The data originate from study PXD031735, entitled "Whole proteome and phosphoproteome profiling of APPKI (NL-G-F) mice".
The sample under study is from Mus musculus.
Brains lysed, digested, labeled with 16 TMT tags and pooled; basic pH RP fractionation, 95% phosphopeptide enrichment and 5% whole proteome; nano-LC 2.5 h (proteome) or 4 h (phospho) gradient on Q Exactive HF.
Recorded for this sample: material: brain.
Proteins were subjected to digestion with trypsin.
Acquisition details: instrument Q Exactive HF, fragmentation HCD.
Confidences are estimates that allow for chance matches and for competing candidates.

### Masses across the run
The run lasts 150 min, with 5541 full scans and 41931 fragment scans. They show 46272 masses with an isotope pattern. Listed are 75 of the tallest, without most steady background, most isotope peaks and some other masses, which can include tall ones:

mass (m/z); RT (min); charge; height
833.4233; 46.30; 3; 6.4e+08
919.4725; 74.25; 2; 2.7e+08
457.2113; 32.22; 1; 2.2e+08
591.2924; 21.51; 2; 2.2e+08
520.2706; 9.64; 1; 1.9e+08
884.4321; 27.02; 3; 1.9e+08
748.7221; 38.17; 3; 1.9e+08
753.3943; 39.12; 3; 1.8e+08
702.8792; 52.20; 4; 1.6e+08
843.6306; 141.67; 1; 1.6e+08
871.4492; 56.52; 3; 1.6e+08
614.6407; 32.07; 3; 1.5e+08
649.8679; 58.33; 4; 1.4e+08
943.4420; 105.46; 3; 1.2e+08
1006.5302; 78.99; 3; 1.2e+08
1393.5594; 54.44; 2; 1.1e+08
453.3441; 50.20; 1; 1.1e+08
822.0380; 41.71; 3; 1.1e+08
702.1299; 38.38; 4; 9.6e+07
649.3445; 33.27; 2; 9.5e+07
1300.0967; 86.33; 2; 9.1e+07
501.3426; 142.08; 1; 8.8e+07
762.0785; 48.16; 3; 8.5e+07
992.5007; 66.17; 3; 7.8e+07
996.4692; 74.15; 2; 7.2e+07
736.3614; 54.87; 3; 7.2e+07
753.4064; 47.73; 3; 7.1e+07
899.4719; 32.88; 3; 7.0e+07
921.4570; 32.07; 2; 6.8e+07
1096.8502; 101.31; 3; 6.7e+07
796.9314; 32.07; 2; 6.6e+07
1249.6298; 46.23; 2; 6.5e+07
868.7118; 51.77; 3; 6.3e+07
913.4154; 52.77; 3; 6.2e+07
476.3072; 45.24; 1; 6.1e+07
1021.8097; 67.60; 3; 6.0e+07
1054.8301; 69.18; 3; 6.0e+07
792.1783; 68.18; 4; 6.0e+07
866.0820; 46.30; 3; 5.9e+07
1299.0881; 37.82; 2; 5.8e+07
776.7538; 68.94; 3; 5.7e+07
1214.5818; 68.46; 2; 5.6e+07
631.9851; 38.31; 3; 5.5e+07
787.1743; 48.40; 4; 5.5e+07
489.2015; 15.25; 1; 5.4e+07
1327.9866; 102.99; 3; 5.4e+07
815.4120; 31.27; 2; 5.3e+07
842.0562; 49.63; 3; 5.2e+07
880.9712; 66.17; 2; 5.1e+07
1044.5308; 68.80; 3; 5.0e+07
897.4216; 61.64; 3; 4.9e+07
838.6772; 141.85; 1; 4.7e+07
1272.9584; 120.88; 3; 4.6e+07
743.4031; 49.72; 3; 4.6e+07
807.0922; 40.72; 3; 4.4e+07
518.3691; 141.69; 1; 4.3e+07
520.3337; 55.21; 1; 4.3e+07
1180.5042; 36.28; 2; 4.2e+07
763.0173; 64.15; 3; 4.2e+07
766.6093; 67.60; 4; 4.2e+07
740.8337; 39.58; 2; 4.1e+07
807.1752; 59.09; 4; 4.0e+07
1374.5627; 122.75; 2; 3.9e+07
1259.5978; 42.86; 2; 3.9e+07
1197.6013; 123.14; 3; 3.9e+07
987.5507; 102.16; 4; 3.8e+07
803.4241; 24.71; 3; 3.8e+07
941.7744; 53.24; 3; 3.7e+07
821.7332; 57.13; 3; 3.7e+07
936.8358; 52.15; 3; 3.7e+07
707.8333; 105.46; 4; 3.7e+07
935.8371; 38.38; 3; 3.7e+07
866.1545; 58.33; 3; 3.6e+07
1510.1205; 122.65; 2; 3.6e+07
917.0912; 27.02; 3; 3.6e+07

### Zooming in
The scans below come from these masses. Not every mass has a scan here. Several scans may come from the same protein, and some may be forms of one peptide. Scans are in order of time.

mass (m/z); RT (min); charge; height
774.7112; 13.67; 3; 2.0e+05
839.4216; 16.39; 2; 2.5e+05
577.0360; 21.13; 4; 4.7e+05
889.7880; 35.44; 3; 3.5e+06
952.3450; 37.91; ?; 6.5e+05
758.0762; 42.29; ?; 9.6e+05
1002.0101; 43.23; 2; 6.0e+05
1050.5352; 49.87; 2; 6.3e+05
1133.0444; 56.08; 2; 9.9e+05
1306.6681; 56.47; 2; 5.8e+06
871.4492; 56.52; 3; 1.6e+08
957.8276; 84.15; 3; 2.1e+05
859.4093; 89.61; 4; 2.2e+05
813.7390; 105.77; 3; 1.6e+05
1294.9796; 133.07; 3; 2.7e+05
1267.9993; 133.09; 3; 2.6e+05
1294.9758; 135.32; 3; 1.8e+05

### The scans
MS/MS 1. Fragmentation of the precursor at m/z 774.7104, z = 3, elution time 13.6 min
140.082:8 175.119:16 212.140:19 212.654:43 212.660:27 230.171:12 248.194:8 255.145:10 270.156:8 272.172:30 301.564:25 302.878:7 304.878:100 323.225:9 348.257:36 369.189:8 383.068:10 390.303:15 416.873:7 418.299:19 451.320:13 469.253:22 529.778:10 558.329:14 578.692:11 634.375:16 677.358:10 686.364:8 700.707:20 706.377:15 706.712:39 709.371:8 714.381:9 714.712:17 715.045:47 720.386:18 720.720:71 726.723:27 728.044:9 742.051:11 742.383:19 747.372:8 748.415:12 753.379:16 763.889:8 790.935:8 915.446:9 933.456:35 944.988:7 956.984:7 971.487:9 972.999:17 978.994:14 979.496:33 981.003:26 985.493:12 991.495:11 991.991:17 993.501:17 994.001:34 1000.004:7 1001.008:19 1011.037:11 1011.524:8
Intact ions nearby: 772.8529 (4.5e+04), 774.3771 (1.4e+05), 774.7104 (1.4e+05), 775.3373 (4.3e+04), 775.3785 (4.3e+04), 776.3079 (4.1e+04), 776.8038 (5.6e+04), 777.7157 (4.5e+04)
Assignments:
175.119 → y(1)
255.145 → y(2)-NH3
272.172 → y(2)
369.189 → y(3)-NH3
390.303 → a(1)
418.299 → b(1)
469.253 → y(4)-CH4SO
634.375 → b(3)
748.415 → b(4)
753.379 → b(10)-NH3²⁺
933.456 → y(8)-CH4SO
Leading candidate: (tmtpro)-ISENPRRS(ph)PTHEM(ox)NPR at M+1, 45%; else (tmtpro)-ISENPRRSPT(ph)HEM(ox)NPR at M+1, 25%
From: Opalin (Opalin, Q7M750), if the peptide is right

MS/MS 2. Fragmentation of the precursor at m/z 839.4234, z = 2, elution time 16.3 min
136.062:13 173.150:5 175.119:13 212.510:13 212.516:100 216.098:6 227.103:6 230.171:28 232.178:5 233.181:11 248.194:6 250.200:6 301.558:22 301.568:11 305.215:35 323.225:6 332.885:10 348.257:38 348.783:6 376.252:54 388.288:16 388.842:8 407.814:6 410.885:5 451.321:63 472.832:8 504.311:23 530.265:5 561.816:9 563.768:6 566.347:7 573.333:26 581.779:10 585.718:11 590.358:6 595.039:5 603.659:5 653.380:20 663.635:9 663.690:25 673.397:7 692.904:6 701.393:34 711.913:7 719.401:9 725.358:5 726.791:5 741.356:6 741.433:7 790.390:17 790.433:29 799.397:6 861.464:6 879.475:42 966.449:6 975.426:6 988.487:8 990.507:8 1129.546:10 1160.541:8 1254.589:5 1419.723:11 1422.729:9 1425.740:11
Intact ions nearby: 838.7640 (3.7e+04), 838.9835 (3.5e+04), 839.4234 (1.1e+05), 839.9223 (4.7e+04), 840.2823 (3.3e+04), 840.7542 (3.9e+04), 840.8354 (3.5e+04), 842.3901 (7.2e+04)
Assignments:
305.215 → whole tag
348.257 → a(1)
376.252 → b(1)
451.321 → y(1)
504.311 → b(2)
566.347 → y(2)
573.333 → b(3)-H3PO4
653.380 → y(3)
701.393 → b(4)-H3PO4
790.433 → precursor-H3PO4²⁺
861.464 → y(5)-H2O
879.475 → y(5)
990.507 → y(6)-NH3
1129.546 → b(8)-H3PO4
Leading candidate: (tmtpro)-AQS(ph)QPESDK(tmtpro), 99%
From: Membrane-associated phosphatidylinositol transfer protein 3 (Pitpnm3, Q3UHE1)

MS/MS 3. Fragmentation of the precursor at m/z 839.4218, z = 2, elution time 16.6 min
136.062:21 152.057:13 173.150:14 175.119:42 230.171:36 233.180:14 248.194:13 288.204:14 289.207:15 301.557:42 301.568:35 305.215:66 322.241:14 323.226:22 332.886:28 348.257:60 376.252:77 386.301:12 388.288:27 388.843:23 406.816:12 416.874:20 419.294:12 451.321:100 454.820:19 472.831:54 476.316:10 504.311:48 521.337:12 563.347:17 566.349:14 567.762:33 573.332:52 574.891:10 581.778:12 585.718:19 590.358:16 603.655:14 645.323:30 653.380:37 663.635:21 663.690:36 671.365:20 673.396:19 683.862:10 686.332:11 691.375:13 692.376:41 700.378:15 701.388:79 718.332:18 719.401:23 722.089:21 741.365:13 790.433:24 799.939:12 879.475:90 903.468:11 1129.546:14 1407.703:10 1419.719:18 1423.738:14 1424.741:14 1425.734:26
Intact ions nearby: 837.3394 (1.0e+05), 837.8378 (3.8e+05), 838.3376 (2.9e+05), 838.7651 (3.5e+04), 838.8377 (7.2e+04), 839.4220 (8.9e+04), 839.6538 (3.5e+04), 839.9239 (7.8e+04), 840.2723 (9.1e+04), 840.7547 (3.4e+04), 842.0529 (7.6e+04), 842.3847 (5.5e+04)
Same precursor as scan 2 and at about the same time. Recurring here: that scan's b(1), b(2), y(1), y(2), y(3) and y(5).
Assignments:
305.215 → whole tag
348.257 → a(1)
376.252 → b(1)
451.321 → y(1)
476.316 → a(2)
504.311 → b(2)
566.349 → y(2)
573.332 → b(3)-H3PO4
653.380 → y(3)
701.388 → b(4)-H3PO4
790.433 → precursor-H3PO4²⁺
879.475 → y(5)
1129.546 → b(8)-H3PO4
Leading candidate: (tmtpro)-AQS(ph)QPESDK(tmtpro), 99%
From: Membrane-associated phosphatidylinositol transfer protein 3 (Pitpnm3, Q3UHE1)

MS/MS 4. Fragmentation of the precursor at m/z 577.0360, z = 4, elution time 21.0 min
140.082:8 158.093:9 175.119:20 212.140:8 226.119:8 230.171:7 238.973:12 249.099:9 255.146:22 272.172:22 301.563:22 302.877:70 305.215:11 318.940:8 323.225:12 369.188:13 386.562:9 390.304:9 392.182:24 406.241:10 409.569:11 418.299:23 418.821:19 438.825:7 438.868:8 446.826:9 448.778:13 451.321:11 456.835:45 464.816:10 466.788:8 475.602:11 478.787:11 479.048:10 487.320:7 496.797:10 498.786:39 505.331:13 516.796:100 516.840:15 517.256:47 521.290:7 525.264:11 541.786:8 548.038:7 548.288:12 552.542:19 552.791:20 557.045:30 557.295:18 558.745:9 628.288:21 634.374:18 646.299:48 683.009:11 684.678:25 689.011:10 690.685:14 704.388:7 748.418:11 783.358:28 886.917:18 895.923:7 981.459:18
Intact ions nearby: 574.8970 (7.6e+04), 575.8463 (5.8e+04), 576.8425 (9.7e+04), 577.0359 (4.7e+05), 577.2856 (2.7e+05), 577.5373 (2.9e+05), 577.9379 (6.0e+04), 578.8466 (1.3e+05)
Assignments:
158.093 → y(1)-NH3
175.119 → y(1)
255.146 → y(2)-NH3
272.172 → y(2)
305.215 → whole tag
369.188 → y(3)-NH3
386.562 → b(7)³⁺
390.304 → a(1)
392.182 → y(6)²⁺
418.299 → b(1)
487.320 → b(2)-H2O
505.331 → b(2)
517.256 → y(4)
552.542 → precursor-H3PO4⁴⁺
552.791 → precursor-H3PO4⁴⁺ 13C
628.288 → y(5)-H2O
634.374 → b(3)
646.299 → y(5)
748.418 → b(4)
783.358 → y(6)
981.459 → y(8)
Leading candidate: (tmtpro)-ISENPRRS(ph)PTHEMNPR, 98%
From: Opalin (Opalin, Q7M750)

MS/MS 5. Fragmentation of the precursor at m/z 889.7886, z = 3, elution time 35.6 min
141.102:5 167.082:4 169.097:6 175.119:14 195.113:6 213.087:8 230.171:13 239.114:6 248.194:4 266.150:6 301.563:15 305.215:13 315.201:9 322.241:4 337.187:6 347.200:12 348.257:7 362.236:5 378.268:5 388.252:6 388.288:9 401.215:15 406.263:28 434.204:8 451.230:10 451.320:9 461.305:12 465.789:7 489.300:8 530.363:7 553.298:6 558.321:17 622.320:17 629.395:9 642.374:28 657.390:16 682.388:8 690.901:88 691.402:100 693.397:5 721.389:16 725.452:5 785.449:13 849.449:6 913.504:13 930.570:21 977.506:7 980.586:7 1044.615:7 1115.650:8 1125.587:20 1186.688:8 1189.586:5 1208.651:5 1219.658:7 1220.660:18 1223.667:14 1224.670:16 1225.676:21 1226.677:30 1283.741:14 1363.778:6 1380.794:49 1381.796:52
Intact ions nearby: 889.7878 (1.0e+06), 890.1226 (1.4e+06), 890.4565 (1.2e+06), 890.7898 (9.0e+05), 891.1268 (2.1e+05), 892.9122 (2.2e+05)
Assignments:
141.102 → internal PA-CO
169.097 → internal PA
175.119 → y(1)
195.113 → internal PP
213.087 → internal PD
266.150 → internal PPA
305.215 → whole tag
337.187 → internal PPAA
378.268 → a(1)
401.215 → y(3)
406.263 → b(1)
451.230 → internal PPAAN
465.789 → y(5)²⁺
489.300 → b(2)-CH4SO
530.363 → internal PK(tmtpro)
553.298 → b(2)
622.320 → b(3)-H3PO4
642.374 → y(9)²⁺
682.388 → y(10)-NH3²⁺
690.901 → y(10)²⁺
691.402 → y(10)²⁺ 13C
721.389 → b(4)-H3PO4
849.449 → b(5)-H3PO4
930.570 → y(5)
977.506 → b(6)-H3PO4
1044.615 → y(6)
1115.650 → y(7)
1186.688 → y(8)
1189.586 → b(8)-H3PO4
1283.741 → y(9)
1363.778 → y(10)-NH3
1380.794 → y(10)
1381.796 → y(10) 13C
Leading candidate: (tmtpro)-TM(ox)S(ph)VQQPDPPAANPK(tmtpro)PER, 99%
From: Membrane-associated phosphatidylinositol transfer protein 3 (Pitpnm3, Q3UHE1)

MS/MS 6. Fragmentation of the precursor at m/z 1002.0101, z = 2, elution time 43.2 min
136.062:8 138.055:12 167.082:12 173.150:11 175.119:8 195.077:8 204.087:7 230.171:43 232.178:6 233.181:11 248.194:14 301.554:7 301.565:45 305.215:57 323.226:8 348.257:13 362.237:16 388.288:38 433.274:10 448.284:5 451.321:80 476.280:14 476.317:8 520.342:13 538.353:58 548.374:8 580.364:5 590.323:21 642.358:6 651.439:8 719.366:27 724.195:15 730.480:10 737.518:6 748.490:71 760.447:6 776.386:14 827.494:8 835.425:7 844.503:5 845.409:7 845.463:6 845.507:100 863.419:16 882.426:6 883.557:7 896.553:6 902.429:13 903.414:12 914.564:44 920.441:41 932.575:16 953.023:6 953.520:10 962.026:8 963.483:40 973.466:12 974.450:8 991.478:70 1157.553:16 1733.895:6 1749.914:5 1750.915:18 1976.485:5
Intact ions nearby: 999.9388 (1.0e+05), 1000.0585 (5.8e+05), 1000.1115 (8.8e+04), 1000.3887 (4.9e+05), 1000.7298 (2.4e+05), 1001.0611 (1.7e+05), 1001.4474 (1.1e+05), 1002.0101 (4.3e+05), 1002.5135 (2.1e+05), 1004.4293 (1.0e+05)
Assignments:
305.215 → whole tag
362.237 → b(1)
448.284 → a(2)
451.321 → y(1)
476.280 → b(2)
520.342 → y(2)-H2O
538.353 → y(2)
590.323 → b(3)
651.439 → y(3)
719.366 → b(4)
730.480 → y(4)-H2O
748.490 → y(4)
776.386 → b(5)
835.425 → a(6)
845.409 → b(6)-H2O
863.419 → b(6)
902.429 → b(7)-H2O
903.414 → b(7)-NH3
914.564 → y(6)-H3PO4
920.441 → b(7)
953.023 → precursor-H3PO4²⁺
953.520 → precursor-H3PO4²⁺ 13C
963.483 → a(8)
973.466 → b(8)-H2O
974.450 → b(8)-NH3
991.478 → b(8)
1157.553 → b(10)-H3PO4
Leading candidate: (tmtpro)-GNNEGSGAPS(ph)PLSK(tmtpro), 99%
From: Clathrin coat assembly protein AP180 (Snap91, Q61548)

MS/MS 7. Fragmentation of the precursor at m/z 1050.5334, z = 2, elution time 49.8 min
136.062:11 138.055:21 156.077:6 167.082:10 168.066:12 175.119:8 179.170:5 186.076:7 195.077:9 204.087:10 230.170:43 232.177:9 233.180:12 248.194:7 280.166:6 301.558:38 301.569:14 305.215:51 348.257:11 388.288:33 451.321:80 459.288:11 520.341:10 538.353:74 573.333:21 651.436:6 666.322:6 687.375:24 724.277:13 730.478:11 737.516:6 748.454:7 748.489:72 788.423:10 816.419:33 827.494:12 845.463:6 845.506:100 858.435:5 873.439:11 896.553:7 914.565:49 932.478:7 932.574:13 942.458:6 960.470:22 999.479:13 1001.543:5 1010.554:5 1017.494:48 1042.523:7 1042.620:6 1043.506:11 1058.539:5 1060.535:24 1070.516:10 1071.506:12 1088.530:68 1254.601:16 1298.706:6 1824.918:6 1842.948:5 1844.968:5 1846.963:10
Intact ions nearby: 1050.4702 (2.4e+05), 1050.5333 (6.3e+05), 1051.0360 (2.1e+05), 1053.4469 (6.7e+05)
Against scan 6, the neutral mass is about 97.05 Da heavier. Shared peaks include that scan's y(1), y(2), y(3) and y(4). Shifted by that mass: that scan's b(1) to 459.288 (b(2) here), b(2) to 573.333 (b(3) here), b(3) to 687.375 (b(4) here), b(4) to 816.419 (b(5) here), b(5) to 873.439 (b(6) here).
Assignments:
305.215 → whole tag
451.321 → y(1)
459.288 → b(2)
520.341 → y(2)-H2O
538.353 → y(2)
573.333 → b(3)
651.436 → y(3)
687.375 → b(4)
730.478 → y(4)-H2O
748.489 → y(4)
788.423 → a(5)
816.419 → b(5)
873.439 → b(6)
914.565 → y(6)-H3PO4
932.478 → a(7)
942.458 → b(7)-H2O
960.470 → b(7)
999.479 → b(8)-H2O
1001.543 → precursor-H3PO4²⁺
1017.494 → b(8)
1042.620 → y(8)-H3PO4
1060.535 → a(9)
1070.516 → b(9)-H2O
1071.506 → b(9)-NH3
1088.530 → b(9)
1254.601 → b(11)-H3PO4
Leading candidate: (tmtpro)-PGNNEGSGAPS(ph)PLSK(tmtpro), 99%
From: Clathrin coat assembly protein AP180 (Snap91, Q61548)

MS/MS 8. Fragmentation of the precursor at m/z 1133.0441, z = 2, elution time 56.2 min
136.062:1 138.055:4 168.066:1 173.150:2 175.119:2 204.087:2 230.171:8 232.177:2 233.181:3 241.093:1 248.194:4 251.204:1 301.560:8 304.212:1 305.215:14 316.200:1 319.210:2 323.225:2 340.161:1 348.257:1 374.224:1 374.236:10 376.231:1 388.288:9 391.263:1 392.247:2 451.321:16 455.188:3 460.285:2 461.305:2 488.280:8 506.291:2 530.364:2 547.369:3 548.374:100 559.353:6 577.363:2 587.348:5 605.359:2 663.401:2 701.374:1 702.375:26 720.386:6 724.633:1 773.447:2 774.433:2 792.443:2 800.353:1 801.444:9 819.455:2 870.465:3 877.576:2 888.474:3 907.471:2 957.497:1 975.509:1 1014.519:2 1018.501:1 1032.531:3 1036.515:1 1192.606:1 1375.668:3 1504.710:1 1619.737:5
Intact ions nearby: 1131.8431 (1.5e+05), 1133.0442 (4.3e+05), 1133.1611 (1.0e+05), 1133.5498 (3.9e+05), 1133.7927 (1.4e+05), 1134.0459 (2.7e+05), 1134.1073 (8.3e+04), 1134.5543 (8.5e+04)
Assignments:
305.215 → whole tag
392.247 → b(1)
451.321 → y(1)
488.280 → b(2)-H2O
506.291 → b(2)
530.364 → y(2)-H2O
548.374 → y(2)
577.363 → a(3)
587.348 → b(3)-H2O
605.359 → b(3)
663.401 → y(3)
702.375 → b(4)-H2O
720.386 → b(4)
774.433 → y(4)-H2O
792.443 → y(4)
801.444 → b(5)-H2O
819.455 → b(5)
888.474 → b(6)-H3PO4
907.471 → y(5)
975.509 → b(7)-H3PO4
1018.501 → y(6)-H2O
1032.531 → b(8)-H3PO4
1036.515 → y(6)
1192.606 → y(8)
1375.668 → b(11)-H3PO4
1504.710 → b(12)-H3PO4
1619.737 → b(13)-H3PO4
Leading candidate: (tmtpro)-SNVDVS(ph)SGVEDEDPK(tmtpro), 65%; else (tmtpro)-SNVDVSS(ph)GVEDEDPK(tmtpro), 25%; else (tmtpro)-S(ph)NVDVSSGVEDEDPK(tmtpro), 10%
From: Membrane-associated phosphatidylinositol transfer protein 3 (Pitpnm3, Q3UHE1)

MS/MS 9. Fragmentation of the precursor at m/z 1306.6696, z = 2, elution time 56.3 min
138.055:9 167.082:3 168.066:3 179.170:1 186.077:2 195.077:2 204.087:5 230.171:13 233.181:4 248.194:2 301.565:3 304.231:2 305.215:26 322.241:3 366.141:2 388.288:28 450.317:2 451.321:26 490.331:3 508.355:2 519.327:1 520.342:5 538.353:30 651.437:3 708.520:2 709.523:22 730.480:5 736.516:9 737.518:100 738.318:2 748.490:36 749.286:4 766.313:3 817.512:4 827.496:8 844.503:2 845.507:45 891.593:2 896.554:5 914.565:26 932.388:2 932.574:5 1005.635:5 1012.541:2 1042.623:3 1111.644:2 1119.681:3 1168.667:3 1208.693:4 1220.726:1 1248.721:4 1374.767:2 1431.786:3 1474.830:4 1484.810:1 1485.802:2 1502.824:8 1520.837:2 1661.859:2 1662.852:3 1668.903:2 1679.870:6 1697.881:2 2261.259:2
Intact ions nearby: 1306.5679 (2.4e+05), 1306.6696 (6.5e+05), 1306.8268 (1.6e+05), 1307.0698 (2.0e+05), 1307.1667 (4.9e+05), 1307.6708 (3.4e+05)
Compared with scan 7, the neutral mass is about 512.27 Da heavier. Recurring here: scan 7's y(1), y(2), y(3) and y(4).
Assignments:
305.215 → whole tag
451.321 → y(1)
520.342 → y(2)-H2O
538.353 → y(2)
651.437 → y(3)
709.523 → a(1)
730.480 → y(4)-H2O
737.518 → b(1)
748.490 → y(4)
817.512 → y(5)-H3PO4
891.593 → b(3)
914.565 → y(6)-H3PO4
1005.635 → b(4)
1012.541 → y(6)
1042.623 → y(8)-H3PO4
1119.681 → b(5)
1220.726 → a(6)
1248.721 → b(6)
1374.767 → b(8)-H3PO4
1431.786 → b(9)-H3PO4
1502.824 → b(10)-H3PO4
Leading candidate: (tmtpro)-K(tmtpro)PGNNEGS(ph)GAPS(ph)PLSK(tmtpro), 99%
From: Clathrin coat assembly protein AP180 (Snap91, Q61548)

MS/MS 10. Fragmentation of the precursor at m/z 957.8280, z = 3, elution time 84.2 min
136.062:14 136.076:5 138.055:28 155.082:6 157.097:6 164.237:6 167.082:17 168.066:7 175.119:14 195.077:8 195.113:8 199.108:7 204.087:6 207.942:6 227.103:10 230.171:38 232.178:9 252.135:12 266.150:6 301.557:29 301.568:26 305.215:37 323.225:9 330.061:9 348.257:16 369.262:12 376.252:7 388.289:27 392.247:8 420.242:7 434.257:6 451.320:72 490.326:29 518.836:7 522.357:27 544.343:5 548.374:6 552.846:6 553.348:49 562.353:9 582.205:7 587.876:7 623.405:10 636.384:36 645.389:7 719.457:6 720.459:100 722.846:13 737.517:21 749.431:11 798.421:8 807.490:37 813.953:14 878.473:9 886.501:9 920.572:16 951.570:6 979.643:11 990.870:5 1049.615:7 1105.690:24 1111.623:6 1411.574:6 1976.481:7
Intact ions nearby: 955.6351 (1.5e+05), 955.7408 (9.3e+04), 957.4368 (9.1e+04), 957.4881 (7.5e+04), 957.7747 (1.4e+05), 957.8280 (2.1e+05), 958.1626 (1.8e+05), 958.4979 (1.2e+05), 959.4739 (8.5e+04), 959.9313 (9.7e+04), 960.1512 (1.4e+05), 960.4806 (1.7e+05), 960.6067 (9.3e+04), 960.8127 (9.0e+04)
Assignments:
199.108 → internal PT
227.103 → internal PE
305.215 → whole tag
369.262 → b(1)²⁺
451.320 → y(1)
490.326 → b(3)²⁺
518.836 → b(4)²⁺
522.357 → y(2)
553.348 → b(5)-H3PO4²⁺
623.405 → y(3)
720.459 → y(4)
737.517 → b(1)
798.421 → b(9)-H3PO4²⁺
807.490 → y(5)
920.572 → y(6)
979.643 → b(3)
1049.615 → y(7)
1105.690 → b(5)-H3PO4
Leading candidate: (tmtpro)-K(tmtpro)LEGS(ph)PS(ph)PEEELSPTAK(tmtpro), 99%
From: Uncharacterized protein KIAA0232 (Kiaa0232, Q80U59)

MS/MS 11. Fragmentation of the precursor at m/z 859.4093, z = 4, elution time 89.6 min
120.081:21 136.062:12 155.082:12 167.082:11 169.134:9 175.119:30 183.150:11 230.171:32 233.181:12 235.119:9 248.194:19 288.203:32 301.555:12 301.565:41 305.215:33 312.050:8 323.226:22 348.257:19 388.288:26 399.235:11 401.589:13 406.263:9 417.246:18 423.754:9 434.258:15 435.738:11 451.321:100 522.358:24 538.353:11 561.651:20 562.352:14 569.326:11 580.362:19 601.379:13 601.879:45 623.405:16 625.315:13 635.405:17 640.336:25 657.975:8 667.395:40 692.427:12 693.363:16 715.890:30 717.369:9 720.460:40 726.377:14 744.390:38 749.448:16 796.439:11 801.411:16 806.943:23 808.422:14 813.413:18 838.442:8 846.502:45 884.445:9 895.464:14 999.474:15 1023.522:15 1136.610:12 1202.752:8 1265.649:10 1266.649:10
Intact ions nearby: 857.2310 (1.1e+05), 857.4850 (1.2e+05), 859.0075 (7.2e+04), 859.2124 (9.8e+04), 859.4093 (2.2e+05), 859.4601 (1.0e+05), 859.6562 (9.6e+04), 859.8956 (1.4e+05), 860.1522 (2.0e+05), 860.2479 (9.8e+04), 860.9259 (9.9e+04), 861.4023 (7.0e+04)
Assignments:
120.081 → F immonium
305.215 → whole tag
406.263 → b(1)
423.754 → b(4)²⁺
451.321 → y(1)
562.352 → y(2)-H2O
580.362 → y(2)
667.395 → y(3)
715.890 → b(10)²⁺
796.439 → y(4)
806.943 → b(12)-H3PO4²⁺
Leading candidate: (tmtpro)-THFRPISASELS(ph)PGGGS(ph)ESEFESEK(tmtpro) at M+1, 50%; else (tmtpro)-THFRPISASELS(ph)PGGGSES(ph)EFESEK(tmtpro) at M+1, 35%
From: Uncharacterized protein KIAA0232 (Kiaa0232, Q80U59)

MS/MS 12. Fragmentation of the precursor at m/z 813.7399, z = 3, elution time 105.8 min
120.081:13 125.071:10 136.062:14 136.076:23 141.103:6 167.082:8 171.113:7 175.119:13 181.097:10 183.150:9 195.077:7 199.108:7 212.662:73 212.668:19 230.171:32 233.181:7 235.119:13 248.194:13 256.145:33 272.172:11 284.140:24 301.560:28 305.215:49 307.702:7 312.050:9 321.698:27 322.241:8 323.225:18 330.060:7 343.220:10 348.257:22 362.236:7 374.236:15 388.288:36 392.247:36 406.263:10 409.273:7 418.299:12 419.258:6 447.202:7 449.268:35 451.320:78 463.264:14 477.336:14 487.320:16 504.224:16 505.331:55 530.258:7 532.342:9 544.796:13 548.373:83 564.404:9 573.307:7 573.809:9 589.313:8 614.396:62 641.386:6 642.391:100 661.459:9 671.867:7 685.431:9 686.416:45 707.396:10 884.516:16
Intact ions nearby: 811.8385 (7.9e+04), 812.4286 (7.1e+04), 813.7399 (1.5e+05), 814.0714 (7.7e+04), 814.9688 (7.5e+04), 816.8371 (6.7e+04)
Assignments:
136.076 → Y immonium
171.113 → internal GI
181.097 → internal PT-H2O
199.108 → internal PT
235.119 → internal HP
256.145 → internal PW-CO
284.140 → internal PW
305.215 → whole tag
321.698 → b(3)²⁺
392.247 → b(1)
447.202 → internal PWY
451.320 → y(1)
463.264 → b(5)²⁺
477.336 → a(2)
487.320 → b(2)-H2O
504.224 → internal PWYG
505.331 → b(2)
544.796 → b(6)²⁺
548.373 → y(2)
573.307 → b(7)²⁺
573.809 → b(7)²⁺ 13C
614.396 → a(3)
642.391 → b(3)
Leading candidate: (tmtpro)-SLHPWYGIT(ph)PTSS(ph)PK(tmtpro), 45%; else (tmtpro)-SLHPWYGITPTS(ph)S(ph)PK(tmtpro), 20%; else (tmtpro)-SLHPWYGIT(ph)PTS(ph)SPK(tmtpro), 15%; else (tmtpro)-SLHPWYGITPT(ph)SS(ph)PK(tmtpro), 10%
From: MICAL-like protein 1 (Micall1, Q8BGT6)

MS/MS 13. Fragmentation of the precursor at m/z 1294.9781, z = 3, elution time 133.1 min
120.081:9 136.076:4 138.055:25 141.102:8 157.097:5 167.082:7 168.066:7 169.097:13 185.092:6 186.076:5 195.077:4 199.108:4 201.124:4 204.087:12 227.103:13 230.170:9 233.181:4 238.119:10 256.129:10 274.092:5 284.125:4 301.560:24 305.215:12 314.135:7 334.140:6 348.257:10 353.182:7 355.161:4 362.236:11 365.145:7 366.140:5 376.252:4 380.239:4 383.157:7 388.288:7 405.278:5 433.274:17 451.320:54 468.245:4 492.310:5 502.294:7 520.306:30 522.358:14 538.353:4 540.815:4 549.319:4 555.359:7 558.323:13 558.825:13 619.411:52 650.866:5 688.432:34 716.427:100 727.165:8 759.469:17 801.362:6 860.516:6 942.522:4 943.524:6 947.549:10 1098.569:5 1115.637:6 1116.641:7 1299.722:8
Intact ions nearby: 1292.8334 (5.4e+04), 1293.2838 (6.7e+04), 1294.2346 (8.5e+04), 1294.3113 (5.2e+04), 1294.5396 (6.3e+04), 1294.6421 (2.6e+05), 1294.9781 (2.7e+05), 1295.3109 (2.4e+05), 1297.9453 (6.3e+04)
Assignments:
120.081 → F immonium
141.102 → internal AP-CO
157.097 → internal SP-CO
167.082 → internal SP-H2O
169.097 → internal AP
185.092 → internal SP
199.108 → internal PE-CO
201.124 → internal SL
227.103 → internal PE
238.119 → internal ASP-H2O
256.129 → internal ASP
305.215 → whole tag
334.140 → internal DAF
353.182 → internal APSP
362.236 → b(1)
380.239 → y(5)-H3PO4²⁺
405.278 → a(2)
433.274 → b(2)
451.320 → y(1)
492.310 → a(3)
502.294 → b(3)-H2O
520.306 → b(3)
522.358 → y(2)
558.323 → y(9)-H3PO4²⁺
558.825 → y(9)-H3PO4²⁺ 13C
619.411 → y(3)
688.432 → y(4)-H3PO4
716.427 → b(5)
759.469 → y(5)-H3PO4
860.516 → y(6)-H3PO4
942.522 → b(7)
943.524 → b(7) 13C
947.549 → y(7)-H3PO4
1098.569 → b(9)-H3PO4
1115.637 → y(9)-H3PO4
1116.641 → y(9)-H3PO4 13C
1299.722 → y(11)-H3PO4
Leading candidate: (tmtpro)-GASPVPES(ph)SLTADLLSVDAFAAPSPASTAS(ph)PAK(tmtpro) at M+2, 50%; else (tmtpro)-GASPVPESS(ph)LTADLLSVDAFAAPSPASTAS(ph)PAK(tmtpro) at M+2, 35%
From: Clathrin coat assembly protein AP180 (Snap91, Q61548)

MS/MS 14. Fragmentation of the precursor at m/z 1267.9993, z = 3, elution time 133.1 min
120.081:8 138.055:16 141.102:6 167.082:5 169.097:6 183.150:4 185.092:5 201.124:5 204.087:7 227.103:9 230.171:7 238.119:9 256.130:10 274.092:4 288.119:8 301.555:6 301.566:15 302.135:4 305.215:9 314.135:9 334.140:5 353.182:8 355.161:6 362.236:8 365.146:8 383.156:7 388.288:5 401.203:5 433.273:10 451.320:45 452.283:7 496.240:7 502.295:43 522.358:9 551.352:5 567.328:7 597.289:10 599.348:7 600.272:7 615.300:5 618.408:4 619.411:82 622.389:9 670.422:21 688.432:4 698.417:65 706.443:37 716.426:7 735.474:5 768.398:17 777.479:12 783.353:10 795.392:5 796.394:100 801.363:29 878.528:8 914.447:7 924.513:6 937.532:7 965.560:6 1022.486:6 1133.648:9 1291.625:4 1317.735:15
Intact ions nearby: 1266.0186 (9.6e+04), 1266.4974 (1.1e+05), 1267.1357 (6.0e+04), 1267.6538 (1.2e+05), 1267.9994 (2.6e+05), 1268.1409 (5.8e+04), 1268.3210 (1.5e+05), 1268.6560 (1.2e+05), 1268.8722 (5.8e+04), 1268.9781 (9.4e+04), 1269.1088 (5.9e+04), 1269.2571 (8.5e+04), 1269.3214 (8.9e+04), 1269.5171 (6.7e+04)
Assignments:
120.081 → F immonium
141.102 → internal AP-CO
167.082 → internal PS-H2O
169.097 → internal AP
185.092 → internal PS
201.124 → internal SL
227.103 → internal PE
238.119 → internal APS-H2O
256.130 → internal APS
288.119 → internal TAD
302.135 → internal SVD
305.215 → whole tag
314.135 → internal PES
334.140 → internal DAF
353.182 → internal APSP
362.236 → b(1)
401.203 → internal LTAD
433.273 → b(2)
451.320 → y(1)
502.295 → b(3)-H3PO4
522.358 → y(2)
567.328 → y(9)²⁺
597.289 → internal PVPESS
599.348 → b(4)-H3PO4
600.272 → b(3)
615.300 → internal PESSLT
619.411 → y(3)
688.432 → y(4)-H2O
698.417 → b(5)-H3PO4
706.443 → y(4)
768.398 → a(5)
777.479 → y(5)
796.394 → b(5)
878.528 → y(6)
924.513 → b(7)-H3PO4
965.560 → y(7)
1022.486 → b(7)
1133.648 → y(9)
1291.625 → b(10)-H2O
1317.735 → y(11)
Leading candidate: (tmtpro)-GAS(ph)PVPESSLTADLLSVDAFAAPSPASTASPAK(tmtpro) at M+1, 90%
From: Clathrin coat assembly protein AP180 (Snap91, Q61548)

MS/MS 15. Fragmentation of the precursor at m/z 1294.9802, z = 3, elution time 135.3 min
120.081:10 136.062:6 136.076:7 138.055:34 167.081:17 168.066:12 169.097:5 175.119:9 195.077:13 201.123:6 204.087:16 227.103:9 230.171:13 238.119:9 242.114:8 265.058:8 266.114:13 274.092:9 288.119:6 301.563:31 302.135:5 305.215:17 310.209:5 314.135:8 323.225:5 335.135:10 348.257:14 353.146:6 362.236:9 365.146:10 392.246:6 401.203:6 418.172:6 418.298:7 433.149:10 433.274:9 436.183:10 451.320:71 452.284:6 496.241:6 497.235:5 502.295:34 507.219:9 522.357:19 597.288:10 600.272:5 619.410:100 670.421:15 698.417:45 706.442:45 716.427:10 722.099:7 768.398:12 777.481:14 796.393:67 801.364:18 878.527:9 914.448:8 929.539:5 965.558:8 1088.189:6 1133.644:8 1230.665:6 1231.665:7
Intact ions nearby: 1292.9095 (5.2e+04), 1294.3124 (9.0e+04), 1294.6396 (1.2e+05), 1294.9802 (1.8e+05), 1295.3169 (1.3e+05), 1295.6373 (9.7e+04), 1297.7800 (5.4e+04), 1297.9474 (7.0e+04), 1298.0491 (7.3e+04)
Assignments:
120.081 → F immonium
169.097 → internal AP
201.123 → internal SL
227.103 → internal PE
265.058 → internal S(ph)P
288.119 → internal TAD
302.135 → internal SVD
305.215 → whole tag
310.209 → y(3)²⁺
314.135 → internal PES
362.236 → b(1)
401.203 → internal LTAD
433.149 → internal APS(ph)P
433.274 → b(2)
451.320 → y(1)
502.295 → b(3)-H3PO4
522.357 → y(2)
597.288 → internal PVPESS
600.272 → b(3)
619.410 → y(3)
698.417 → b(5)-H3PO4
706.442 → y(4)
768.398 → a(5)
777.481 → y(5)
796.393 → b(5)
878.527 → y(6)
965.558 → y(7)
1133.644 → y(9)
Leading candidate: (tmtpro)-GAS(ph)PVPESSLTADLLSVDAFAAPS(ph)PASTASPAK(tmtpro) at M+2, 40%; else (tmtpro)-GAS(ph)PVPES(ph)SLTADLLSVDAFAAPSPASTASPAK(tmtpro) at M+2, 15%; else (tmtpro)-GAS(ph)PVPESS(ph)LTADLLSVDAFAAPSPASTASPAK(tmtpro) at M+2, 15%; else (tmtpro)-GAS(ph)PVPESSLTADLLS(ph)VDAFAAPSPASTASPAK(tmtpro) at M+2, 10%
From: Clathrin coat assembly protein AP180 (Snap91, Q61548), if the peptide is right

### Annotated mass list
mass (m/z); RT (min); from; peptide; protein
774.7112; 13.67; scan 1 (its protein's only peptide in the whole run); (tmtpro)-ISENPRRS(ph)PTHEM(ox)NPR at M+1 (only a guess); Opalin, if the peptide is right (rests on one peptide)
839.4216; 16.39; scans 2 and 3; (tmtpro)-AQS(ph)QPESDK(tmtpro); Pitpnm3
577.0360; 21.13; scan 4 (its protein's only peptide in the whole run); (tmtpro)-ISENPRRS(ph)PTHEMNPR; Opalin (rests on one peptide)
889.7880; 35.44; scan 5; (tmtpro)-TM(ox)S(ph)VQQPDPPAANPK(tmtpro)PER; Pitpnm3
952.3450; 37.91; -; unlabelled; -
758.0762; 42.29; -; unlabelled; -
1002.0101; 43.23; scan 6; (tmtpro)-GNNEGSGAPS(ph)PLSK(tmtpro); Snap91
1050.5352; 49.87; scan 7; (tmtpro)-PGNNEGSGAPS(ph)PLSK(tmtpro); Snap91
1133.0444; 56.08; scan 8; (tmtpro)-SNVDVS(ph)SGVEDEDPK(tmtpro) (site uncertain); Pitpnm3
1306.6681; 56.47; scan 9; (tmtpro)-K(tmtpro)PGNNEGS(ph)GAPS(ph)PLSK(tmtpro); Snap91
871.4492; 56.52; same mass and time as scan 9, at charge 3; (tmtpro)-K(tmtpro)PGNNEGS(ph)GAPS(ph)PLSK(tmtpro); Snap91
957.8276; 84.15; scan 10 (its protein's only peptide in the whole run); (tmtpro)-K(tmtpro)LEGS(ph)PS(ph)PEEELSPTAK(tmtpro); Kiaa0232 (rests on one peptide)
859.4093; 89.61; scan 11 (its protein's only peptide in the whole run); (tmtpro)-THFRPISASELS(ph)PGGGS(ph)ESEFESEK(tmtpro) at M+1 (site uncertain); Kiaa0232 (rests on one peptide)
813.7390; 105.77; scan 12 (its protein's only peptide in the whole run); (tmtpro)-SLHPWYGIT(ph)PTSS(ph)PK(tmtpro) (site uncertain); Micall1 (rests on one peptide)
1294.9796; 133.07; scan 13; (tmtpro)-GASPVPES(ph)SLTADLLSVDAFAAPSPASTAS(ph)PAK(tmtpro) at M+2 (site uncertain); Snap91
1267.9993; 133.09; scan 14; (tmtpro)-GAS(ph)PVPESSLTADLLSVDAFAAPSPASTASPAK(tmtpro) at M+1; Snap91
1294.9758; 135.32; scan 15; (tmtpro)-GAS(ph)PVPESSLTADLLSVDAFAAPS(ph)PASTASPAK(tmtpro) at M+2 (only a guess); Snap91, if the peptide is right

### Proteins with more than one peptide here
- Scans 2, 3, 5 and 8: 3 peptides of Membrane-associated phosphatidylinositol transfer protein 3 (Pitpnm3, Q3UHE1). These scans cover residues 321-335 and 926-952 of its 974 residues.
- Scans 6, 7, 9, 13 and 14: 4 peptides of Clathrin coat assembly protein AP180 (Snap91, Q61548). These scans cover residues 289-304 and 598-630 of its 901 residues. Scan 15 may belong here too.
- Scans 10 and 11: 2 peptides of Uncharacterized protein KIAA0232 (Kiaa0232, Q80U59). These scans cover residues 151-167 and 1109-1133 of its 1396 residues.